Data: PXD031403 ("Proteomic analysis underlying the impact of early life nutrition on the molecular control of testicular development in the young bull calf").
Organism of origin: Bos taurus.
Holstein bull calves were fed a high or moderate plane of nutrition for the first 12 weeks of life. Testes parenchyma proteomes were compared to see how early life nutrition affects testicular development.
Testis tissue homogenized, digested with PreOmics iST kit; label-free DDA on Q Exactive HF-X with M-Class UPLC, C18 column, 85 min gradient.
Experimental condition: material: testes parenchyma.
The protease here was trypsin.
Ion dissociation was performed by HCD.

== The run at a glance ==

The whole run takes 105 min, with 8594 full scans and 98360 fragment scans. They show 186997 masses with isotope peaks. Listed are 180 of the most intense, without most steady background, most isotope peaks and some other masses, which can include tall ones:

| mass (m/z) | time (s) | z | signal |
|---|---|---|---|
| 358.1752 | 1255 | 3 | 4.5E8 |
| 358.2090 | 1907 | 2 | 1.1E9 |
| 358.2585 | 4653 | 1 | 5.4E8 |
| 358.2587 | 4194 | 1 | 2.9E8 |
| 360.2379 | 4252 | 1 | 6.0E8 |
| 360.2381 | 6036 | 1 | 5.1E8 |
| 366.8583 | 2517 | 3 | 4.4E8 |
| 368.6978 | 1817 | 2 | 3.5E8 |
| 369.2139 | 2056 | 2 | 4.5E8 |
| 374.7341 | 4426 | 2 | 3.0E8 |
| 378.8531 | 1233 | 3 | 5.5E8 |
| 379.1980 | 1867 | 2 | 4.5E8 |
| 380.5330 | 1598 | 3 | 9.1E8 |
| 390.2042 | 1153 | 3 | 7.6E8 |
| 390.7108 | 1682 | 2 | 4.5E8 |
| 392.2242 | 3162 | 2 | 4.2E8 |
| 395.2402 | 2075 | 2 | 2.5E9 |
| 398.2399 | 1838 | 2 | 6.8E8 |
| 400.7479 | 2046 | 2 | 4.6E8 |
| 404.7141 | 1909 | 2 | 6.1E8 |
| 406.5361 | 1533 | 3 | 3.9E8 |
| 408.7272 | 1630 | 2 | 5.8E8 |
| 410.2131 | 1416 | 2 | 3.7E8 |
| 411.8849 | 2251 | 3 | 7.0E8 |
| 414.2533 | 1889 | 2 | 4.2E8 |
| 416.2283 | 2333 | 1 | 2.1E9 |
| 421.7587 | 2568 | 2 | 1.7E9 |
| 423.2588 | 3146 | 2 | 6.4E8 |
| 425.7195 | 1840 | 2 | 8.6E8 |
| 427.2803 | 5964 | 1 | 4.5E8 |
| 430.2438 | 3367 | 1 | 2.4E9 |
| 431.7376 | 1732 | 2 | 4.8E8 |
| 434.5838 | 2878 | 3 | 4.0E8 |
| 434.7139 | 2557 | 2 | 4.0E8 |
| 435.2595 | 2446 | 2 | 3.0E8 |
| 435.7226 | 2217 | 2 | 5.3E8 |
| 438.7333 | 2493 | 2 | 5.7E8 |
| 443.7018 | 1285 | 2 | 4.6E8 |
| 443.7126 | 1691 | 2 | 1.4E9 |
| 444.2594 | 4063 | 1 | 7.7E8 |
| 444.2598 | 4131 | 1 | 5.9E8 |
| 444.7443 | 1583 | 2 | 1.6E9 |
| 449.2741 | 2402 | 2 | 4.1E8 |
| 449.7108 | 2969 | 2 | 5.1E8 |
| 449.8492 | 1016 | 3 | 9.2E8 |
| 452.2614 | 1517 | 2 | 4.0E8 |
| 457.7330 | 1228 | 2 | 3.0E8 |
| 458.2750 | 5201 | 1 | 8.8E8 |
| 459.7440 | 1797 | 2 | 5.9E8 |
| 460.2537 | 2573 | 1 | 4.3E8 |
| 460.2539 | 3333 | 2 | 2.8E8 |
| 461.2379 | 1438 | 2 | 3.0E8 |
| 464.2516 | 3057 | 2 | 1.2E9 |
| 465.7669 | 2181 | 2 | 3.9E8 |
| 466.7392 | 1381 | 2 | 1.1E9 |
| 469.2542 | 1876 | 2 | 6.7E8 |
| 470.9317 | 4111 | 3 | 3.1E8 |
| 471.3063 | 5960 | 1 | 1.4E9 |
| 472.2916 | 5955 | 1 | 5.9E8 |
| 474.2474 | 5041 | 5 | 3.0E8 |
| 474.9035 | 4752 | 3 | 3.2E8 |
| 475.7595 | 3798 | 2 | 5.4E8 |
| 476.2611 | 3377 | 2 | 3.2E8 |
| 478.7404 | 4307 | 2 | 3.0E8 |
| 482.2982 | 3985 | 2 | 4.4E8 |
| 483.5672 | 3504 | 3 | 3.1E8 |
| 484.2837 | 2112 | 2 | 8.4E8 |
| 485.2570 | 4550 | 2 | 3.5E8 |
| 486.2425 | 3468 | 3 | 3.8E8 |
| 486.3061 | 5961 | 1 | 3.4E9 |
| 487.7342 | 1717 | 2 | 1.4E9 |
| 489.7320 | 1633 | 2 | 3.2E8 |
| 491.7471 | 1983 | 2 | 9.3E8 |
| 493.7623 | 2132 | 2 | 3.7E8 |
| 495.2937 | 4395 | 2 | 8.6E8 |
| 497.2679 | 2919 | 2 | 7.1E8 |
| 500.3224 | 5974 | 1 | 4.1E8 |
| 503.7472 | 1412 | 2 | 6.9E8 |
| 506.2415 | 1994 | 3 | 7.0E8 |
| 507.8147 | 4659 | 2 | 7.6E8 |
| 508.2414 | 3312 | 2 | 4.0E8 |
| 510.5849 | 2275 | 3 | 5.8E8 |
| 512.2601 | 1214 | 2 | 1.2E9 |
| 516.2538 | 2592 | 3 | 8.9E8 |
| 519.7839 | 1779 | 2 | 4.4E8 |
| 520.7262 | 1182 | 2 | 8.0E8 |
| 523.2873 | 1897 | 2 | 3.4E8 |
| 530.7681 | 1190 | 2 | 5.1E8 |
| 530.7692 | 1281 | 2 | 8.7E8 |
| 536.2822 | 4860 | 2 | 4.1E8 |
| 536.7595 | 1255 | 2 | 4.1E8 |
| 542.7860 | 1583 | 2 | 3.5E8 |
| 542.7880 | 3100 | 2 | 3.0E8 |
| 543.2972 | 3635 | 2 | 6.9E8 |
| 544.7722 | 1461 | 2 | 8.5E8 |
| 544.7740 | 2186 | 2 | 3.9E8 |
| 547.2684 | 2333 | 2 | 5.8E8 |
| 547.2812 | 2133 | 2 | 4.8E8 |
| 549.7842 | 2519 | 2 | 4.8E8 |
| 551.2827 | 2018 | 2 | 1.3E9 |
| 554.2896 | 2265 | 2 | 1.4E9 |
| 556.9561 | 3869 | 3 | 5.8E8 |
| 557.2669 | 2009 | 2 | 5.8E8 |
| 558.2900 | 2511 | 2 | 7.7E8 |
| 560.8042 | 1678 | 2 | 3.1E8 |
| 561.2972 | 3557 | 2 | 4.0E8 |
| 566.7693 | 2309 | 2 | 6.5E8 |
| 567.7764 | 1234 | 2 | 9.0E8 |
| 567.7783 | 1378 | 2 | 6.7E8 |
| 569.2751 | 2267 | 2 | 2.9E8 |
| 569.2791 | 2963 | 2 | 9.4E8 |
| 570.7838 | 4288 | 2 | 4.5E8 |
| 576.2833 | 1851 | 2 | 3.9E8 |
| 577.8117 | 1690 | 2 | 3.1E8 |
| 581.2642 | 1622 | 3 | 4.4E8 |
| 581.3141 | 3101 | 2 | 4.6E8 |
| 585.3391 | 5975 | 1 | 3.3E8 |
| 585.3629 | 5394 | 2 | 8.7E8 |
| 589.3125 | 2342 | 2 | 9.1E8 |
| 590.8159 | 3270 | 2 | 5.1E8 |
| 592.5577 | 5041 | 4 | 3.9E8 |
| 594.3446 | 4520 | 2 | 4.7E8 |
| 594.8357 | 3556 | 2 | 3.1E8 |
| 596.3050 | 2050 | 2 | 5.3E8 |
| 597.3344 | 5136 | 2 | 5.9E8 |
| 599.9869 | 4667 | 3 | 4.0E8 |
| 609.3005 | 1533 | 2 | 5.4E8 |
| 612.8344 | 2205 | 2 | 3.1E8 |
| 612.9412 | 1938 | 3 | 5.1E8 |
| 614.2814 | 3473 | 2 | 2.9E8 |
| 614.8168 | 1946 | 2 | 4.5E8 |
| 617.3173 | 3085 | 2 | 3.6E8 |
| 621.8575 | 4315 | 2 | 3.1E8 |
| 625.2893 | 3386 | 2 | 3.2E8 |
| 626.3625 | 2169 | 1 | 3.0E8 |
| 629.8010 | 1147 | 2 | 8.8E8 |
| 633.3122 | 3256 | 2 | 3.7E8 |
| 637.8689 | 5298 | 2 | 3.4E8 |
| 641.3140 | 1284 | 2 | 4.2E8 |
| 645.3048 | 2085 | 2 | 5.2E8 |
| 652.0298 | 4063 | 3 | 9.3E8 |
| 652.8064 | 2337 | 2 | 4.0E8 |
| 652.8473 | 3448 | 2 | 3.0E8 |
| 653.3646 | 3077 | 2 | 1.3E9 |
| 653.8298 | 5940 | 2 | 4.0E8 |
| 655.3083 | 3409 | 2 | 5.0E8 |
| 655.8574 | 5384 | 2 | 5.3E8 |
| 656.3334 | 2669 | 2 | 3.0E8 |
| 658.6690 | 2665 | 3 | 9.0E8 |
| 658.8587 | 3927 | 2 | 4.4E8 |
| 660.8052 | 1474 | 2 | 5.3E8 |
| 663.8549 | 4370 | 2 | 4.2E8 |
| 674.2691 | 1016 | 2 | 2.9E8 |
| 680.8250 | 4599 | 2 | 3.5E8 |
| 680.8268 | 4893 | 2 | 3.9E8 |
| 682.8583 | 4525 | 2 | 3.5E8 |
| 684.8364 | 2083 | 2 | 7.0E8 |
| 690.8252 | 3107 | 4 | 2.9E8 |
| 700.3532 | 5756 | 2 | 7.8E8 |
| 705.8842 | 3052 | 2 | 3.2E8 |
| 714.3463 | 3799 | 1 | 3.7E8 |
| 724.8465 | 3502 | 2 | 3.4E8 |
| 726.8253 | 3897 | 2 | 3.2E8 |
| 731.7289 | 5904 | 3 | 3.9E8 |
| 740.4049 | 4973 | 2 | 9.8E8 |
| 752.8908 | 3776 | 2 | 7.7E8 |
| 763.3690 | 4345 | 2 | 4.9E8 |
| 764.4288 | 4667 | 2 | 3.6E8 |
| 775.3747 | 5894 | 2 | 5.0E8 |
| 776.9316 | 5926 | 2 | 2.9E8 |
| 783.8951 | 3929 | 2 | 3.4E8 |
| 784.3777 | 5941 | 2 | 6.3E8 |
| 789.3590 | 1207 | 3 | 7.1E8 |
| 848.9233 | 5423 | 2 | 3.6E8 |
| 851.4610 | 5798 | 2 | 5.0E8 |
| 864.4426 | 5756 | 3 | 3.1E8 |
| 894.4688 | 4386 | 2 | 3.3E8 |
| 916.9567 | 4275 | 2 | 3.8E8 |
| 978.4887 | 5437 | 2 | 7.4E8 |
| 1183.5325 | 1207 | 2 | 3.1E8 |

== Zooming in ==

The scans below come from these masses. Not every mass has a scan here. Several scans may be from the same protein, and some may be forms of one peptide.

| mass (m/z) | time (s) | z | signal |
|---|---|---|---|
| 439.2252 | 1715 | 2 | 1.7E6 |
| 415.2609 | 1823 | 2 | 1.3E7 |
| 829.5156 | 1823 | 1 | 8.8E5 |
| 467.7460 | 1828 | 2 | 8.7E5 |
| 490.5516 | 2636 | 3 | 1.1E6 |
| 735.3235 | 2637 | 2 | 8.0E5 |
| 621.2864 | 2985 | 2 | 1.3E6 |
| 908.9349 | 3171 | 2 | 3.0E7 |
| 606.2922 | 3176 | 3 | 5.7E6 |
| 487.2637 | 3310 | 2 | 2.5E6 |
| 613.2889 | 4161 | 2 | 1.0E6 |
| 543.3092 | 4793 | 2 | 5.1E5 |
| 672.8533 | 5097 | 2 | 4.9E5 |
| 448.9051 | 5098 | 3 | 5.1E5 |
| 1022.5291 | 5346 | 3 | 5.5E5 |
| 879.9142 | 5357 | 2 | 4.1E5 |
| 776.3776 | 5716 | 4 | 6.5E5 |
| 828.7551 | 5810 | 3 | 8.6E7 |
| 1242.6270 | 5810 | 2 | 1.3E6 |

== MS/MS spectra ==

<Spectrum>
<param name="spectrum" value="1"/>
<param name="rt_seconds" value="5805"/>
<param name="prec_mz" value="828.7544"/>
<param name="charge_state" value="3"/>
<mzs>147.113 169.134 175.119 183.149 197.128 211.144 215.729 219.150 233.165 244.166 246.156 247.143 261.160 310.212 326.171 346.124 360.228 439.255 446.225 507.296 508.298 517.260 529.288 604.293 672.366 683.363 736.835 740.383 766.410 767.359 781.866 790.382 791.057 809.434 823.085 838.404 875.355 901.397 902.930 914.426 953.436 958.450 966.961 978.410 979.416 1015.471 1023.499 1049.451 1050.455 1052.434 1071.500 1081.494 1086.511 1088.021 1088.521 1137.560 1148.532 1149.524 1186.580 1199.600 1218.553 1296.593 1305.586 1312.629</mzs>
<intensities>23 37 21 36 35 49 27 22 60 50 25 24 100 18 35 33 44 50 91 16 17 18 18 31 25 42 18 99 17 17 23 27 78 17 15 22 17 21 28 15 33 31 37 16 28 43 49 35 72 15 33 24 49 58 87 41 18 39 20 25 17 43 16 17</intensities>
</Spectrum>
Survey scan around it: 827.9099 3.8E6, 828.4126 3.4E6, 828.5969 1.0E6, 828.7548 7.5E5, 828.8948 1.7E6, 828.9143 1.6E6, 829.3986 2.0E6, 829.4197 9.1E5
Potential peptides:
1. LPVELQELSGLSHQYWSAPSDK (prob. 0.99)
Matched peaks:
y4: 446.23
y19^2+ M+1: 1088.52
y21^3+: 791.06
y19^2+: 1088.02
b4: 439.26
y18^2+: 1023.50
b2: 211.14
y20^2+: 1137.56
y17^2+: 966.96
a2: 183.15
PVE internal: 326.17
y8: 953.44
y6: 604.29
y17-NH3^2+: 958.45
y16^2+: 902.93
y9: 1081.49
y1: 147.11
y14^2+: 781.87
y15^2+: 838.40
y5: 517.26
b3: 310.21
b7: 809.43
b14^2+: 766.41
y10: 1218.55
y11: 1305.59
Likely interfering peptide: FLVFVANFDENDPK/2 at m/z 827.91, with y2 244.17, b2 261.16, b3 360.23, b4 507.30, y8 978.41, y9 1049.45

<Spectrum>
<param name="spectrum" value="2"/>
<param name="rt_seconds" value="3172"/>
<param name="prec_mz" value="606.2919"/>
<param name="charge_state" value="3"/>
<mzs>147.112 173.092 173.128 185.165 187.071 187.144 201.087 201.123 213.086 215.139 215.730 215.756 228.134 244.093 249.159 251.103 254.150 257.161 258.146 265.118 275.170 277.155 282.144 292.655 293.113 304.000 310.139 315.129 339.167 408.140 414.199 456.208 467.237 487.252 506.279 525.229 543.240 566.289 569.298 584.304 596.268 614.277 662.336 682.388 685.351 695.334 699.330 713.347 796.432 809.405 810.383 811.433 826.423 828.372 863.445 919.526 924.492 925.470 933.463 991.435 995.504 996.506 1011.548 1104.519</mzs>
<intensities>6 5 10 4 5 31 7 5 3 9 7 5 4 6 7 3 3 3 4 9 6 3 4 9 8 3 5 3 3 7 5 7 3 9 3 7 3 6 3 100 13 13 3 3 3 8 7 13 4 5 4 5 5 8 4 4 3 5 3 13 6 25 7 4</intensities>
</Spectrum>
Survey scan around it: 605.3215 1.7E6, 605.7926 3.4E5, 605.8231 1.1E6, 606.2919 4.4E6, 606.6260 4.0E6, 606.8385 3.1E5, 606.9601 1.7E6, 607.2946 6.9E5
Potential peptides:
1. EAVGEGAVLYEDPPDQK (prob. 0.99)
Matched peaks:
y5: 584.30
y8: 991.44
b7: 614.28
b8: 713.35
b7-H2O: 596.27
y4: 487.25
y5^2+: 292.66
YE-CO internal: 265.12
b8-H2O: 695.33
YE internal: 293.11
y7: 828.37
LY-CO internal: 249.16
y6: 699.33
YED internal: 408.14
b2: 201.09
b6-H2O: 525.23
y2: 275.17
y5-H2O: 566.29
y1: 147.11
DQ internal: 244.09
DPP internal: 310.14
b9: 826.42
GE internal: 187.07
a2: 173.09
y2-NH3: 258.15
b3-H2O: 282.14
AVG internal: 228.13
y9: 1104.52
LY internal: 277.16
b4-H2O: 339.17
GEGA internal: 315.13
y2-H2O: 257.16
a8: 685.35
b6: 543.24
DP internal: 213.09

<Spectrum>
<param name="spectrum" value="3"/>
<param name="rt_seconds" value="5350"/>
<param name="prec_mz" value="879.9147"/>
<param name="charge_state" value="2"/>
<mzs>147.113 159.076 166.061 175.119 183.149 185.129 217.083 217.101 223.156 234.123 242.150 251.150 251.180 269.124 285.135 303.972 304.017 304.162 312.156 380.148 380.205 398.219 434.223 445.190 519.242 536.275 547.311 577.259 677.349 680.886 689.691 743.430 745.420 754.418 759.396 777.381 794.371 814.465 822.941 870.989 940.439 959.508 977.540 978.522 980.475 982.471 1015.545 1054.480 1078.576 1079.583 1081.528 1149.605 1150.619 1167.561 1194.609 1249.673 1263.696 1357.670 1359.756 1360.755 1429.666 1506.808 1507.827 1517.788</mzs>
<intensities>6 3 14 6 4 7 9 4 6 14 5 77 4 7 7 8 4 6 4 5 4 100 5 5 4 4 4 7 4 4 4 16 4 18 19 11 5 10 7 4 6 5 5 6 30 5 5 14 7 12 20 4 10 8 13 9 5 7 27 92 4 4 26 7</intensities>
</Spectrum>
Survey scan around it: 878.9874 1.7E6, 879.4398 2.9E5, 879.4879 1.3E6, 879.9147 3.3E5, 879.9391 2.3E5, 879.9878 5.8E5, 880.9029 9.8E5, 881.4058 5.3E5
Potential peptides:
1. DTIDFLNYTVSADER (prob. 0.90)
Matched peaks:
y9: 1054.48
y7: 777.38
b2: 217.08
y10: 1167.56
y5: 577.26
y1: 175.12
y8: 940.44
y2: 304.16
b4: 445.19
b3-H2O: 312.16
y12: 1429.67
Likely interfering peptide: IHFPLATYAPVISAEK/2 at m/z 878.99, with y1 147.11, b2 251.15, b3 398.22, y4 434.22, y5 547.31, y7 743.43, y8 814.47, y10 1078.58, y13 1359.76

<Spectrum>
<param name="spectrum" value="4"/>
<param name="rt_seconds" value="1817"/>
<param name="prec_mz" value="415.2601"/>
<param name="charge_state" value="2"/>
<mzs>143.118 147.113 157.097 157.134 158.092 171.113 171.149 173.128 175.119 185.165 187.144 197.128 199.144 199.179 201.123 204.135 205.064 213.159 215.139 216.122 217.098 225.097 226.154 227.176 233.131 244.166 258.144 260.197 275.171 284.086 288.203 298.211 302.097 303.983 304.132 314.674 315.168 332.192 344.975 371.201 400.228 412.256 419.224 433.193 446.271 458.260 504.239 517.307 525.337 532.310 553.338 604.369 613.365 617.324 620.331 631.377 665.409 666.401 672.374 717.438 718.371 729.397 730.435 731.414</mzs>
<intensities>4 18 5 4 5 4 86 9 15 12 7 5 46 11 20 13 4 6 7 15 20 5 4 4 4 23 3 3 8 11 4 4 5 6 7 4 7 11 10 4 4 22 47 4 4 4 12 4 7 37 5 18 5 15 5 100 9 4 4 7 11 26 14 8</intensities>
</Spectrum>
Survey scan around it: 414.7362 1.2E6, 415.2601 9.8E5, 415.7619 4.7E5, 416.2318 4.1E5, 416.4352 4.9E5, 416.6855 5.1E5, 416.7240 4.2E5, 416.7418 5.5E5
Potential peptides:
1. VVVISGAGK (prob. 0.99)
Matched peaks:
y7: 631.38
a2: 171.15
y5: 419.22
b2: 199.14
y6: 532.31
IS internal: 201.12
y1: 147.11
y2: 204.14
VI-CO internal: 185.17
y4: 332.19
IS-CO internal: 173.13
y3: 275.17
y4-NH3: 315.17
VI internal: 213.16
y7-H2O: 613.37
b3: 298.21
y3-NH3: 258.14
Likely interfering peptide: VGM(ox)IPAPK/2 at m/z 414.74, with b2 157.10, y2 244.17, b3 304.13, y4 412.26, y5 525.34, y6 672.37, y7 729.40

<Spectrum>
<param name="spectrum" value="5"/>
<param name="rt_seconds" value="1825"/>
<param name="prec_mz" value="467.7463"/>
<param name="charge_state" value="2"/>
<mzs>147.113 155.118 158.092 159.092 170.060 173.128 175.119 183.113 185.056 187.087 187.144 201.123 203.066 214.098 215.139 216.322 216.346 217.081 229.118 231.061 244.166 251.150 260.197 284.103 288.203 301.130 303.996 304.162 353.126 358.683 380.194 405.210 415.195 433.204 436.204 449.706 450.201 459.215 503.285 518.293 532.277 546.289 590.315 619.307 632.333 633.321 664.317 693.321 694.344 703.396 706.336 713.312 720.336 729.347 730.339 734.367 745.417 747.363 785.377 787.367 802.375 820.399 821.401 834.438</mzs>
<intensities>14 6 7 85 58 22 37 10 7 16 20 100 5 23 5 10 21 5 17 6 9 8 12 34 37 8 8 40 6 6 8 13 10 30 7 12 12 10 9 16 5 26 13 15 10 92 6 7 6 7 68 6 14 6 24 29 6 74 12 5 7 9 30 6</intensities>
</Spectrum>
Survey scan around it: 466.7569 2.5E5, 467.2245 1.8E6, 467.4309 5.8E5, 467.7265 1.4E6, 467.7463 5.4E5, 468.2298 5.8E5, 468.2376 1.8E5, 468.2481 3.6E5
Potential peptides:
1. LSTDITER (prob. 0.99)
Matched peaks:
b2: 201.12
y5: 633.32
y2: 304.16
y1: 175.12
y7: 821.40
y6: 734.37
a2: 173.13
y4: 518.29
y3: 405.21
b2-H2O: 183.11
y1-NH3: 158.09
y6-H2O^2+: 358.68

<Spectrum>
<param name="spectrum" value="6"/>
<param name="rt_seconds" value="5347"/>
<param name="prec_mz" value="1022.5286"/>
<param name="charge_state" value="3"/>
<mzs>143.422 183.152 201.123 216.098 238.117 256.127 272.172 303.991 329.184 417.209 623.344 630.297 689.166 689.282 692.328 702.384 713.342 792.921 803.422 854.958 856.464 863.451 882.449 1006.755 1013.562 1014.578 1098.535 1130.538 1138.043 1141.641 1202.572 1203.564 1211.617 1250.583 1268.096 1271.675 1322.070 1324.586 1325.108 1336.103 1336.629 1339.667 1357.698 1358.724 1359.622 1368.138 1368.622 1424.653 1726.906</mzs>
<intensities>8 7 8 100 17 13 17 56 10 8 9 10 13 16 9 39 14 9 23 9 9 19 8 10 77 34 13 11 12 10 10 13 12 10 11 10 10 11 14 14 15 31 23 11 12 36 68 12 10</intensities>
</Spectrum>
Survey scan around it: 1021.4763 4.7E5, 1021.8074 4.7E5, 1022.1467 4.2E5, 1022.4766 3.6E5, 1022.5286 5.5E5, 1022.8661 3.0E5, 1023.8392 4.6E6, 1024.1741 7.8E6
Potential peptides:
1. TPEPVVSTASELQPSALTDQPITPELTSR via the M+1 peak (prob. 0.90)
Matched peaks:
y9: 1013.56
y6: 702.38
b13: 1339.67
y7: 803.42
y12: 1357.70
y16^2+: 863.45
PSA-H2O internal: 238.12
PSA internal: 256.13
b11: 1098.54
b12: 1211.62
y10: 1141.64
b6: 623.34
y16-NH3^2+: 854.96
b9: 882.45

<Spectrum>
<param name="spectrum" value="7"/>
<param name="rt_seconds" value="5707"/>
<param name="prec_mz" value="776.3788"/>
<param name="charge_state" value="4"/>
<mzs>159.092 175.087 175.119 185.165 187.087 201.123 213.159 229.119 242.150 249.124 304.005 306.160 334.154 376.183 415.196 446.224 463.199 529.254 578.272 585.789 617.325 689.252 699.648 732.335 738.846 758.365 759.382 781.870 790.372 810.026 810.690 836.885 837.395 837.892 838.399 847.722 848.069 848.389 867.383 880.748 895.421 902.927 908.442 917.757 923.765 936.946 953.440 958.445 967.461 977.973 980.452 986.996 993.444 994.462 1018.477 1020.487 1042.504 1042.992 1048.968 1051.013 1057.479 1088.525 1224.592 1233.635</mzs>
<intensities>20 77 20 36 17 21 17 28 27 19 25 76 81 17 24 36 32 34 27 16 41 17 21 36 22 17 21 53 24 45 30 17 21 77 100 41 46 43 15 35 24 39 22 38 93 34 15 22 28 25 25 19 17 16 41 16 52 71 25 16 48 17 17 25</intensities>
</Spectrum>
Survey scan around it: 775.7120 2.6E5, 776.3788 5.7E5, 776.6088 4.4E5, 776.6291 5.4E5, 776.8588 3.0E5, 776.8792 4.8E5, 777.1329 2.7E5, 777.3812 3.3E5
Against scan 1, this peptide measures about 618.24 Da heavier. Shared peaks include scan 1's y4, y8, y14^2+, y15^2+ and y16^2+. Shifted by that mass: scan 1's b4 to 1057.48 (b9 here).
Potential peptides:
1. C(cam)SENKLPVELQELSGLSHQYWSAPSDK (prob. 0.90)
Matched peaks:
y15^2+: 838.40
y3^2+: 175.09
y14^2+: 781.87
b9: 1057.48
y16^2+: 902.93
b6: 732.34
y4: 446.22
b9^2+: 529.25
y22-H2O^2+: 1233.64
b7^2+: 415.20
y7: 790.37
y17-NH3^2+: 958.45
imm. W: 159.09
b10^2+: 585.79
y8: 953.44

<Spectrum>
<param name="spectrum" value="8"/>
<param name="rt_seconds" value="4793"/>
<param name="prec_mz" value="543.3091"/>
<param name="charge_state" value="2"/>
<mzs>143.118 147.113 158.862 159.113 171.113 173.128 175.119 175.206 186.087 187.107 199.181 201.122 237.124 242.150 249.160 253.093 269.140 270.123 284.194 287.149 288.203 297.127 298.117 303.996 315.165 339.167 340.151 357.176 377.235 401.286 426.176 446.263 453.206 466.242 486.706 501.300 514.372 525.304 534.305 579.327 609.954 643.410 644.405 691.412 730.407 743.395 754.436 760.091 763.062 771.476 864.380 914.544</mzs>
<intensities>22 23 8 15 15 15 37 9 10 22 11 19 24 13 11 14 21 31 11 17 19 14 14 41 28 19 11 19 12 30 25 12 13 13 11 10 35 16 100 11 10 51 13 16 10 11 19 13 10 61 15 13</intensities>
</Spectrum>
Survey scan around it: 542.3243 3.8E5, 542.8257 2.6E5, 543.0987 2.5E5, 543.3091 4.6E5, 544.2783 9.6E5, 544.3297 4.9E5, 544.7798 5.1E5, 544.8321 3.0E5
Potential peptides:
1. QWQELLLR (prob. 0.99)
Matched peaks:
precursor-H2O^2+: 534.31
y6: 771.48
y5: 643.41
y1: 175.12
y4: 514.37
y3: 401.29
b3-NH3: 426.18
y6-NH3: 754.44
y2: 288.20
a2: 287.15
b2-NH3: 298.12
y6-H2O^2+: 377.24

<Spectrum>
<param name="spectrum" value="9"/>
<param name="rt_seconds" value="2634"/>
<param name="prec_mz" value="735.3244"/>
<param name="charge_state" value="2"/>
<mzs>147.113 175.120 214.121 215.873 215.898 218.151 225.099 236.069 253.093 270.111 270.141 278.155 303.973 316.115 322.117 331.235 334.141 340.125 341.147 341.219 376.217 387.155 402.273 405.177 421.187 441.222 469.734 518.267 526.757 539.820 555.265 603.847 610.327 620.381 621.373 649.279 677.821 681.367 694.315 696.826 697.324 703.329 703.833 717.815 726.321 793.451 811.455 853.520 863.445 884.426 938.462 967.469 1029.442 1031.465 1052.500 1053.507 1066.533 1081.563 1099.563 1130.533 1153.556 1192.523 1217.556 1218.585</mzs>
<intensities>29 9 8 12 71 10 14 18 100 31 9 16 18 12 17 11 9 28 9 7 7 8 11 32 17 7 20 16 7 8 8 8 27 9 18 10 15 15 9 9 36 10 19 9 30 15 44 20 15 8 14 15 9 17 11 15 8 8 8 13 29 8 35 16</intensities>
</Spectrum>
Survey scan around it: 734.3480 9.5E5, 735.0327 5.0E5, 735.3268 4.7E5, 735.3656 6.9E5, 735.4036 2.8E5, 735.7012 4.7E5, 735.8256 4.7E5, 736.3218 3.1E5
Potential peptides:
1. DHSVM(ox)ESLNYMK (prob. 0.99)
Matched peaks:
b2: 253.09
y10: 1217.56
precursor-H2O^2+: 726.32
y1: 147.11
b3: 340.13
b4-H2O: 421.19
b3-H2O: 322.12
y8: 1031.47
y2: 278.16
y8-CH4SO: 967.47
y11^2+: 677.82
a2: 225.10
y9: 1130.53
precursor-CH4SO^2+: 703.33
b9: 1029.44
y7: 884.43
y4: 555.27
b10: 1192.52
y9-CH4SO: 1066.53
y3: 441.22

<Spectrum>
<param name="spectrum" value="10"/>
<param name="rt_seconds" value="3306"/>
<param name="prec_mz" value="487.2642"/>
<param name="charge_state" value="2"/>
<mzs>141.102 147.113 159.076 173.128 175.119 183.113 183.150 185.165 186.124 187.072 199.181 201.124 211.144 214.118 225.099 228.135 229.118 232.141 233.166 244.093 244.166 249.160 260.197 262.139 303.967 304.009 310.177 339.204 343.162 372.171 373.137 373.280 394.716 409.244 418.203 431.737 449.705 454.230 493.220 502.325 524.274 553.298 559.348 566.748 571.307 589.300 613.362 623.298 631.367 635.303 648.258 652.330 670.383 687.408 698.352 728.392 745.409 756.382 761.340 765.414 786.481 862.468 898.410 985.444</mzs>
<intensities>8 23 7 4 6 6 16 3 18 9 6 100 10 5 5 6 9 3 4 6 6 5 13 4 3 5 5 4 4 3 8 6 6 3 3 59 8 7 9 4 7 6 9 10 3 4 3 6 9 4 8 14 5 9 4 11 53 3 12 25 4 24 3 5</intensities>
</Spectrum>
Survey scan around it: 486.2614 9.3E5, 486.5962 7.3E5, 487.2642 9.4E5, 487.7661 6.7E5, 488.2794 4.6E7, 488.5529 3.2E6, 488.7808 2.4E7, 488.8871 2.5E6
Potential peptides:
1. DLNEELLK (prob. 0.99)
Matched peaks:
a2: 201.12
y6: 745.41
y1: 147.11
y2: 260.20
b2: 229.12
y5: 631.37
NEE internal: 373.14
y3: 373.28
y4: 502.33
b3: 343.16
y5-H2O: 613.36

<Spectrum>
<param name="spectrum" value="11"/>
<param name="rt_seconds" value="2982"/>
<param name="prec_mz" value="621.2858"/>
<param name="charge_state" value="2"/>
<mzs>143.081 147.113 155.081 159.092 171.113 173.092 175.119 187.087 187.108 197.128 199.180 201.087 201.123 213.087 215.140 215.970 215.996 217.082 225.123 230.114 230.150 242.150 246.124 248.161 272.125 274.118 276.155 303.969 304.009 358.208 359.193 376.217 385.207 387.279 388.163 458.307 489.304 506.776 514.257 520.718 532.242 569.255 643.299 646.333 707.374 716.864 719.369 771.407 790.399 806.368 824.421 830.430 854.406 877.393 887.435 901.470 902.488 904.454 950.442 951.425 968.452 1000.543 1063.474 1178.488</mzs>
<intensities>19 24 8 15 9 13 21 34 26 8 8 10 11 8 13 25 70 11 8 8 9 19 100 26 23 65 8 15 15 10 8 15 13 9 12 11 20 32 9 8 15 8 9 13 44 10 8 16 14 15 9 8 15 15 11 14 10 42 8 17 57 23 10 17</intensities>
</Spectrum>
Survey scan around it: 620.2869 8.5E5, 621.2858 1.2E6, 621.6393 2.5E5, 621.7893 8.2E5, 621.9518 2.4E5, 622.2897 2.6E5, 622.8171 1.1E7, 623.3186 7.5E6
Potential peptides:
1. SWNM(ox)SMLQTK (prob. 0.98)
Matched peaks:
a2: 246.12
b2: 274.12
y8: 968.45
y6: 707.37
y8-CH4SO: 904.45
y2: 248.16
y1: 147.11
y4: 489.30
y8-NH3: 951.43
y7: 854.41
imm. W: 159.09
y3: 376.22
b3: 388.16
y3-H2O: 358.21
y2-H2O: 230.15
y8-H2O: 950.44
y3-NH3: 359.19
y9-NH3^2+: 569.26

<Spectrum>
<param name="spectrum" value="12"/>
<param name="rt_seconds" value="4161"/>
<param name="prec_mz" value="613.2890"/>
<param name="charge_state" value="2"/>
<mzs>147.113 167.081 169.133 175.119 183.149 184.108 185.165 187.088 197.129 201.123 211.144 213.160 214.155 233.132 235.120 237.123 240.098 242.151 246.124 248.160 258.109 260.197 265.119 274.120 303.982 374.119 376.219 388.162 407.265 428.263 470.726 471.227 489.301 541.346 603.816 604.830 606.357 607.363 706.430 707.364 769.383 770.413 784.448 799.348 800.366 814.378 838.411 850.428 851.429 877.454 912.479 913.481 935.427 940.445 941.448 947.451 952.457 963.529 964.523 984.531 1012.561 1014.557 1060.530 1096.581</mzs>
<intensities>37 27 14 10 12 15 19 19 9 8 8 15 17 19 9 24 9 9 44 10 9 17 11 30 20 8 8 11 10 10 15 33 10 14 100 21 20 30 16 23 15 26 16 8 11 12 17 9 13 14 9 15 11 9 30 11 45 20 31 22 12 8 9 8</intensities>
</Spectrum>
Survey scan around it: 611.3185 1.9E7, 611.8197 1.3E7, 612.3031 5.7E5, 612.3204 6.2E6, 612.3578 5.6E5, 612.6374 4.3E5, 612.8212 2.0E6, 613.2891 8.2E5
Against scan 11, this peptide measures about 15.99 Da lighter. Shared peaks include that scan's b2, b3, y1, y2, y3, y4 and y6. Shifted by that mass: that scan's y7 to 838.41, y8 to 952.46.
Potential peptides:
1. SWNMSMLQTK (prob. 0.99)
Matched peaks:
y8: 952.46
a2: 246.12
y1: 147.11
b2: 274.12
y6: 707.36
y7: 838.41
b3: 388.16
y8-NH3: 935.43
y2: 248.16
y4: 489.30
y3: 376.22

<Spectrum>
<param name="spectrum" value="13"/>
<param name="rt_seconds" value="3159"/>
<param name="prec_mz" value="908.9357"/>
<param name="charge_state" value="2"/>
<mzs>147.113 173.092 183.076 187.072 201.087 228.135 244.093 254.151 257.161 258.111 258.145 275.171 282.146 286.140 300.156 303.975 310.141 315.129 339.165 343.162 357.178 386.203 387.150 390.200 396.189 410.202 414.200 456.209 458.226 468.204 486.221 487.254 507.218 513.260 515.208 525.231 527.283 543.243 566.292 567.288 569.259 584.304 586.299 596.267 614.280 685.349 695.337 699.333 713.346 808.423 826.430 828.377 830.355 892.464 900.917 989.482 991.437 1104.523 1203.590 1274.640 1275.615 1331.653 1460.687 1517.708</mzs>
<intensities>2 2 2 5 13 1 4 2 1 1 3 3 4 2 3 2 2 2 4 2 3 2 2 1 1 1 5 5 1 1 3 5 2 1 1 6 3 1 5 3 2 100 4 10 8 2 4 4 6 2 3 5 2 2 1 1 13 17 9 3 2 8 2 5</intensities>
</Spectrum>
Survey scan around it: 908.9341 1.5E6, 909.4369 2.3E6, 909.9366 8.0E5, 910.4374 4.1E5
Same neutral mass as scan 2, in a different charge state and at about the same time. Recurring here: that scan's y1, y2, y4, y5, y6, y7, y8 and y9.
Potential peptides:
1. EAVGEGAVLYEDPPDQK (prob. 0.99)
Matched peaks:
y5: 584.30
y9: 1104.52
y8: 991.44
b2: 201.09
b7-H2O: 596.27
y10: 1203.59
b7: 614.28
y12: 1331.65
b8: 713.35
b6-H2O: 525.23
GE internal: 187.07
y5-H2O: 566.29
y14: 1517.71
y4: 487.25
y7: 828.38
b8-H2O: 695.34
DQ internal: 244.09
b3-H2O: 282.15
b4-H2O: 339.17
y6: 699.33
y2: 275.17
y11: 1274.64
b5: 486.22
b9: 826.43
y2-NH3: 258.15
b3: 300.16
b4: 357.18
DPP internal: 310.14
b2-H2O: 183.08
GEGA internal: 315.13
VGE internal: 286.14
VGEG internal: 343.16
a2: 173.09
b9-H2O: 808.42
y1: 147.11
a8: 685.35
y13: 1460.69
b5-H2O: 468.20
EGA internal: 258.11
y2-H2O: 257.16
b6: 543.24
AVG internal: 228.14
a5: 458.23
y3: 390.20

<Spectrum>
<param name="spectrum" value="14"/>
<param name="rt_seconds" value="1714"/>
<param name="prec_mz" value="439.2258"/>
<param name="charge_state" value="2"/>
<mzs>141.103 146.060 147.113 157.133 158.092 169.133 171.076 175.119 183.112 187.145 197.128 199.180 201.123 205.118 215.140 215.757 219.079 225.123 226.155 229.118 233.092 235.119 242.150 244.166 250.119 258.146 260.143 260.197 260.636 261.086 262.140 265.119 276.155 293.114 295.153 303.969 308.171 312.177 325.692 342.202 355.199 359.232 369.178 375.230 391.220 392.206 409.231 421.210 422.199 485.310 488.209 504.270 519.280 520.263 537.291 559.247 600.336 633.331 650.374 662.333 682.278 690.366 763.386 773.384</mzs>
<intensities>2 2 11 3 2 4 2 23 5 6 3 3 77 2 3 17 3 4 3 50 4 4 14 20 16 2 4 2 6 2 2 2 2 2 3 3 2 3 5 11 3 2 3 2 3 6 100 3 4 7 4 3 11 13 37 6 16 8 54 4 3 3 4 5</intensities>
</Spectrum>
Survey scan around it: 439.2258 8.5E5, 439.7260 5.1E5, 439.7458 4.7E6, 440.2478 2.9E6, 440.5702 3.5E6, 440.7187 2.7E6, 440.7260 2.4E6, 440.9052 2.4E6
Potential peptides:
1. NYDLQPK (prob. 0.90)
Matched peaks:
y2: 244.17
y5: 600.34
a2: 250.12
y1: 147.11
y4: 485.31
y3-NH3: 355.20
y2-H2O: 226.16
b2-NH3: 261.09
Likely interfering peptide: DLLQPHR/2 at m/z 439.75, with y1 175.12, b2 229.12, y2 312.18, b3 342.20, y3 409.23, y4 537.29, y5 650.37

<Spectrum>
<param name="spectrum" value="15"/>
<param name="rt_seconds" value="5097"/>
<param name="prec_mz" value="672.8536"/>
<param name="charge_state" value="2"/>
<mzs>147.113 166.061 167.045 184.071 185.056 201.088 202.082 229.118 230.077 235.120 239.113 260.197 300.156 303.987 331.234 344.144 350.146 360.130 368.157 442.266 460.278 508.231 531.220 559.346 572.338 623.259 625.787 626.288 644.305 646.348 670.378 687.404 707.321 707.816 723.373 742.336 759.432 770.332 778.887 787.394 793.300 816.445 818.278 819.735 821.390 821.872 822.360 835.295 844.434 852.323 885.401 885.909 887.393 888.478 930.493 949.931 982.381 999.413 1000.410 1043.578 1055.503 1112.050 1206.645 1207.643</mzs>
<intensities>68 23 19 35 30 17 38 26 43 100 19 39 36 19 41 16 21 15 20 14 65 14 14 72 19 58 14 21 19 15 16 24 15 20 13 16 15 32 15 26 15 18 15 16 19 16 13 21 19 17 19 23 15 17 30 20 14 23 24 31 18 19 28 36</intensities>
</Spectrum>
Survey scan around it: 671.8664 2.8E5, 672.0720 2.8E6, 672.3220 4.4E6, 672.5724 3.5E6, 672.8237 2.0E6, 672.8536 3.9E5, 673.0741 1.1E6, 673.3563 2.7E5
Potential peptides:
1. DDILEILDDRK (prob. 0.90)
Matched peaks:
y1: 147.11
y7: 888.48
b3: 344.14
y5: 646.35
y6: 759.43

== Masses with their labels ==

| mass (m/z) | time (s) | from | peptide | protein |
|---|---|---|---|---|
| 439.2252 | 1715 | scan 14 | NYDLQPK | EPS8 |
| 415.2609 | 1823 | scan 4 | VVVISGAGK | ECH1 |
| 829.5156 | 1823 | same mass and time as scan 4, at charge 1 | VVVISGAGK | ECH1 |
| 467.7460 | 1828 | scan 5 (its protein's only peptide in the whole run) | LSTDITER | LRCH1 (rests on one peptide) |
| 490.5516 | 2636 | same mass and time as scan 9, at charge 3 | DHSVM(ox)ESLNYMK | ECH1 |
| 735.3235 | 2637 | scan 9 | DHSVM(ox)ESLNYMK | ECH1 |
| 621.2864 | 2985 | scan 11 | SWNM(ox)SMLQTK | ECH1 |
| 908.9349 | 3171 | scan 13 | EAVGEGAVLYEDPPDQK | APEX1 |
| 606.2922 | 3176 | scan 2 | EAVGEGAVLYEDPPDQK | APEX1 |
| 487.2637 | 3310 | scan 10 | DLNEELLK | CBR4 |
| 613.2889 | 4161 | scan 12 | SWNMSMLQTK | ECH1 |
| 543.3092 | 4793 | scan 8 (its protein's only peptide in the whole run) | QWQELLLR | FRMD8 (rests on one peptide) |
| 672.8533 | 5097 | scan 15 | DDILEILDDRK | EPS8 |
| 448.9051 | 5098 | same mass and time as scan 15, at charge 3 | DDILEILDDRK | EPS8 |
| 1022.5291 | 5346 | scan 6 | TPEPVVSTASELQPSALTDQPITPELTSR via the M+1 peak | MDC1 |
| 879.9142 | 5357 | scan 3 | DTIDFLNYTVSADER | EPS8 |
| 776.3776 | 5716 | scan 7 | C(cam)SENKLPVELQELSGLSHQYWSAPSDK | APEX1 |
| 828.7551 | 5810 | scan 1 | LPVELQELSGLSHQYWSAPSDK | APEX1 |
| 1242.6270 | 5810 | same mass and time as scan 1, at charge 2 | LPVELQELSGLSHQYWSAPSDK | APEX1 |

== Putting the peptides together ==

- Scans 1, 2, 7 and 13: 3 peptides of DNA repair nuclease/redox regulator APEX1 (APEX1, P23196). These scans cover residues 36-52 and 99-125 of its 318 residues.
- Scans 3, 14 and 15: 3 peptides of Epidermal growth factor receptor kinase substrate 8 (EPS8, A0A3Q1M2P8). These scans cover residues 431-445, 566-572 and 594-604 of its 862 residues.
- Scans 4, 9, 11 and 12: 3 peptides of Delta(3,5)-Delta(2,4)-dienoyl-CoA isomerase, mitochondrial (ECH1, A0A3Q1LZE5). These scans cover residues 168-176 and 348-369 of its 392 residues.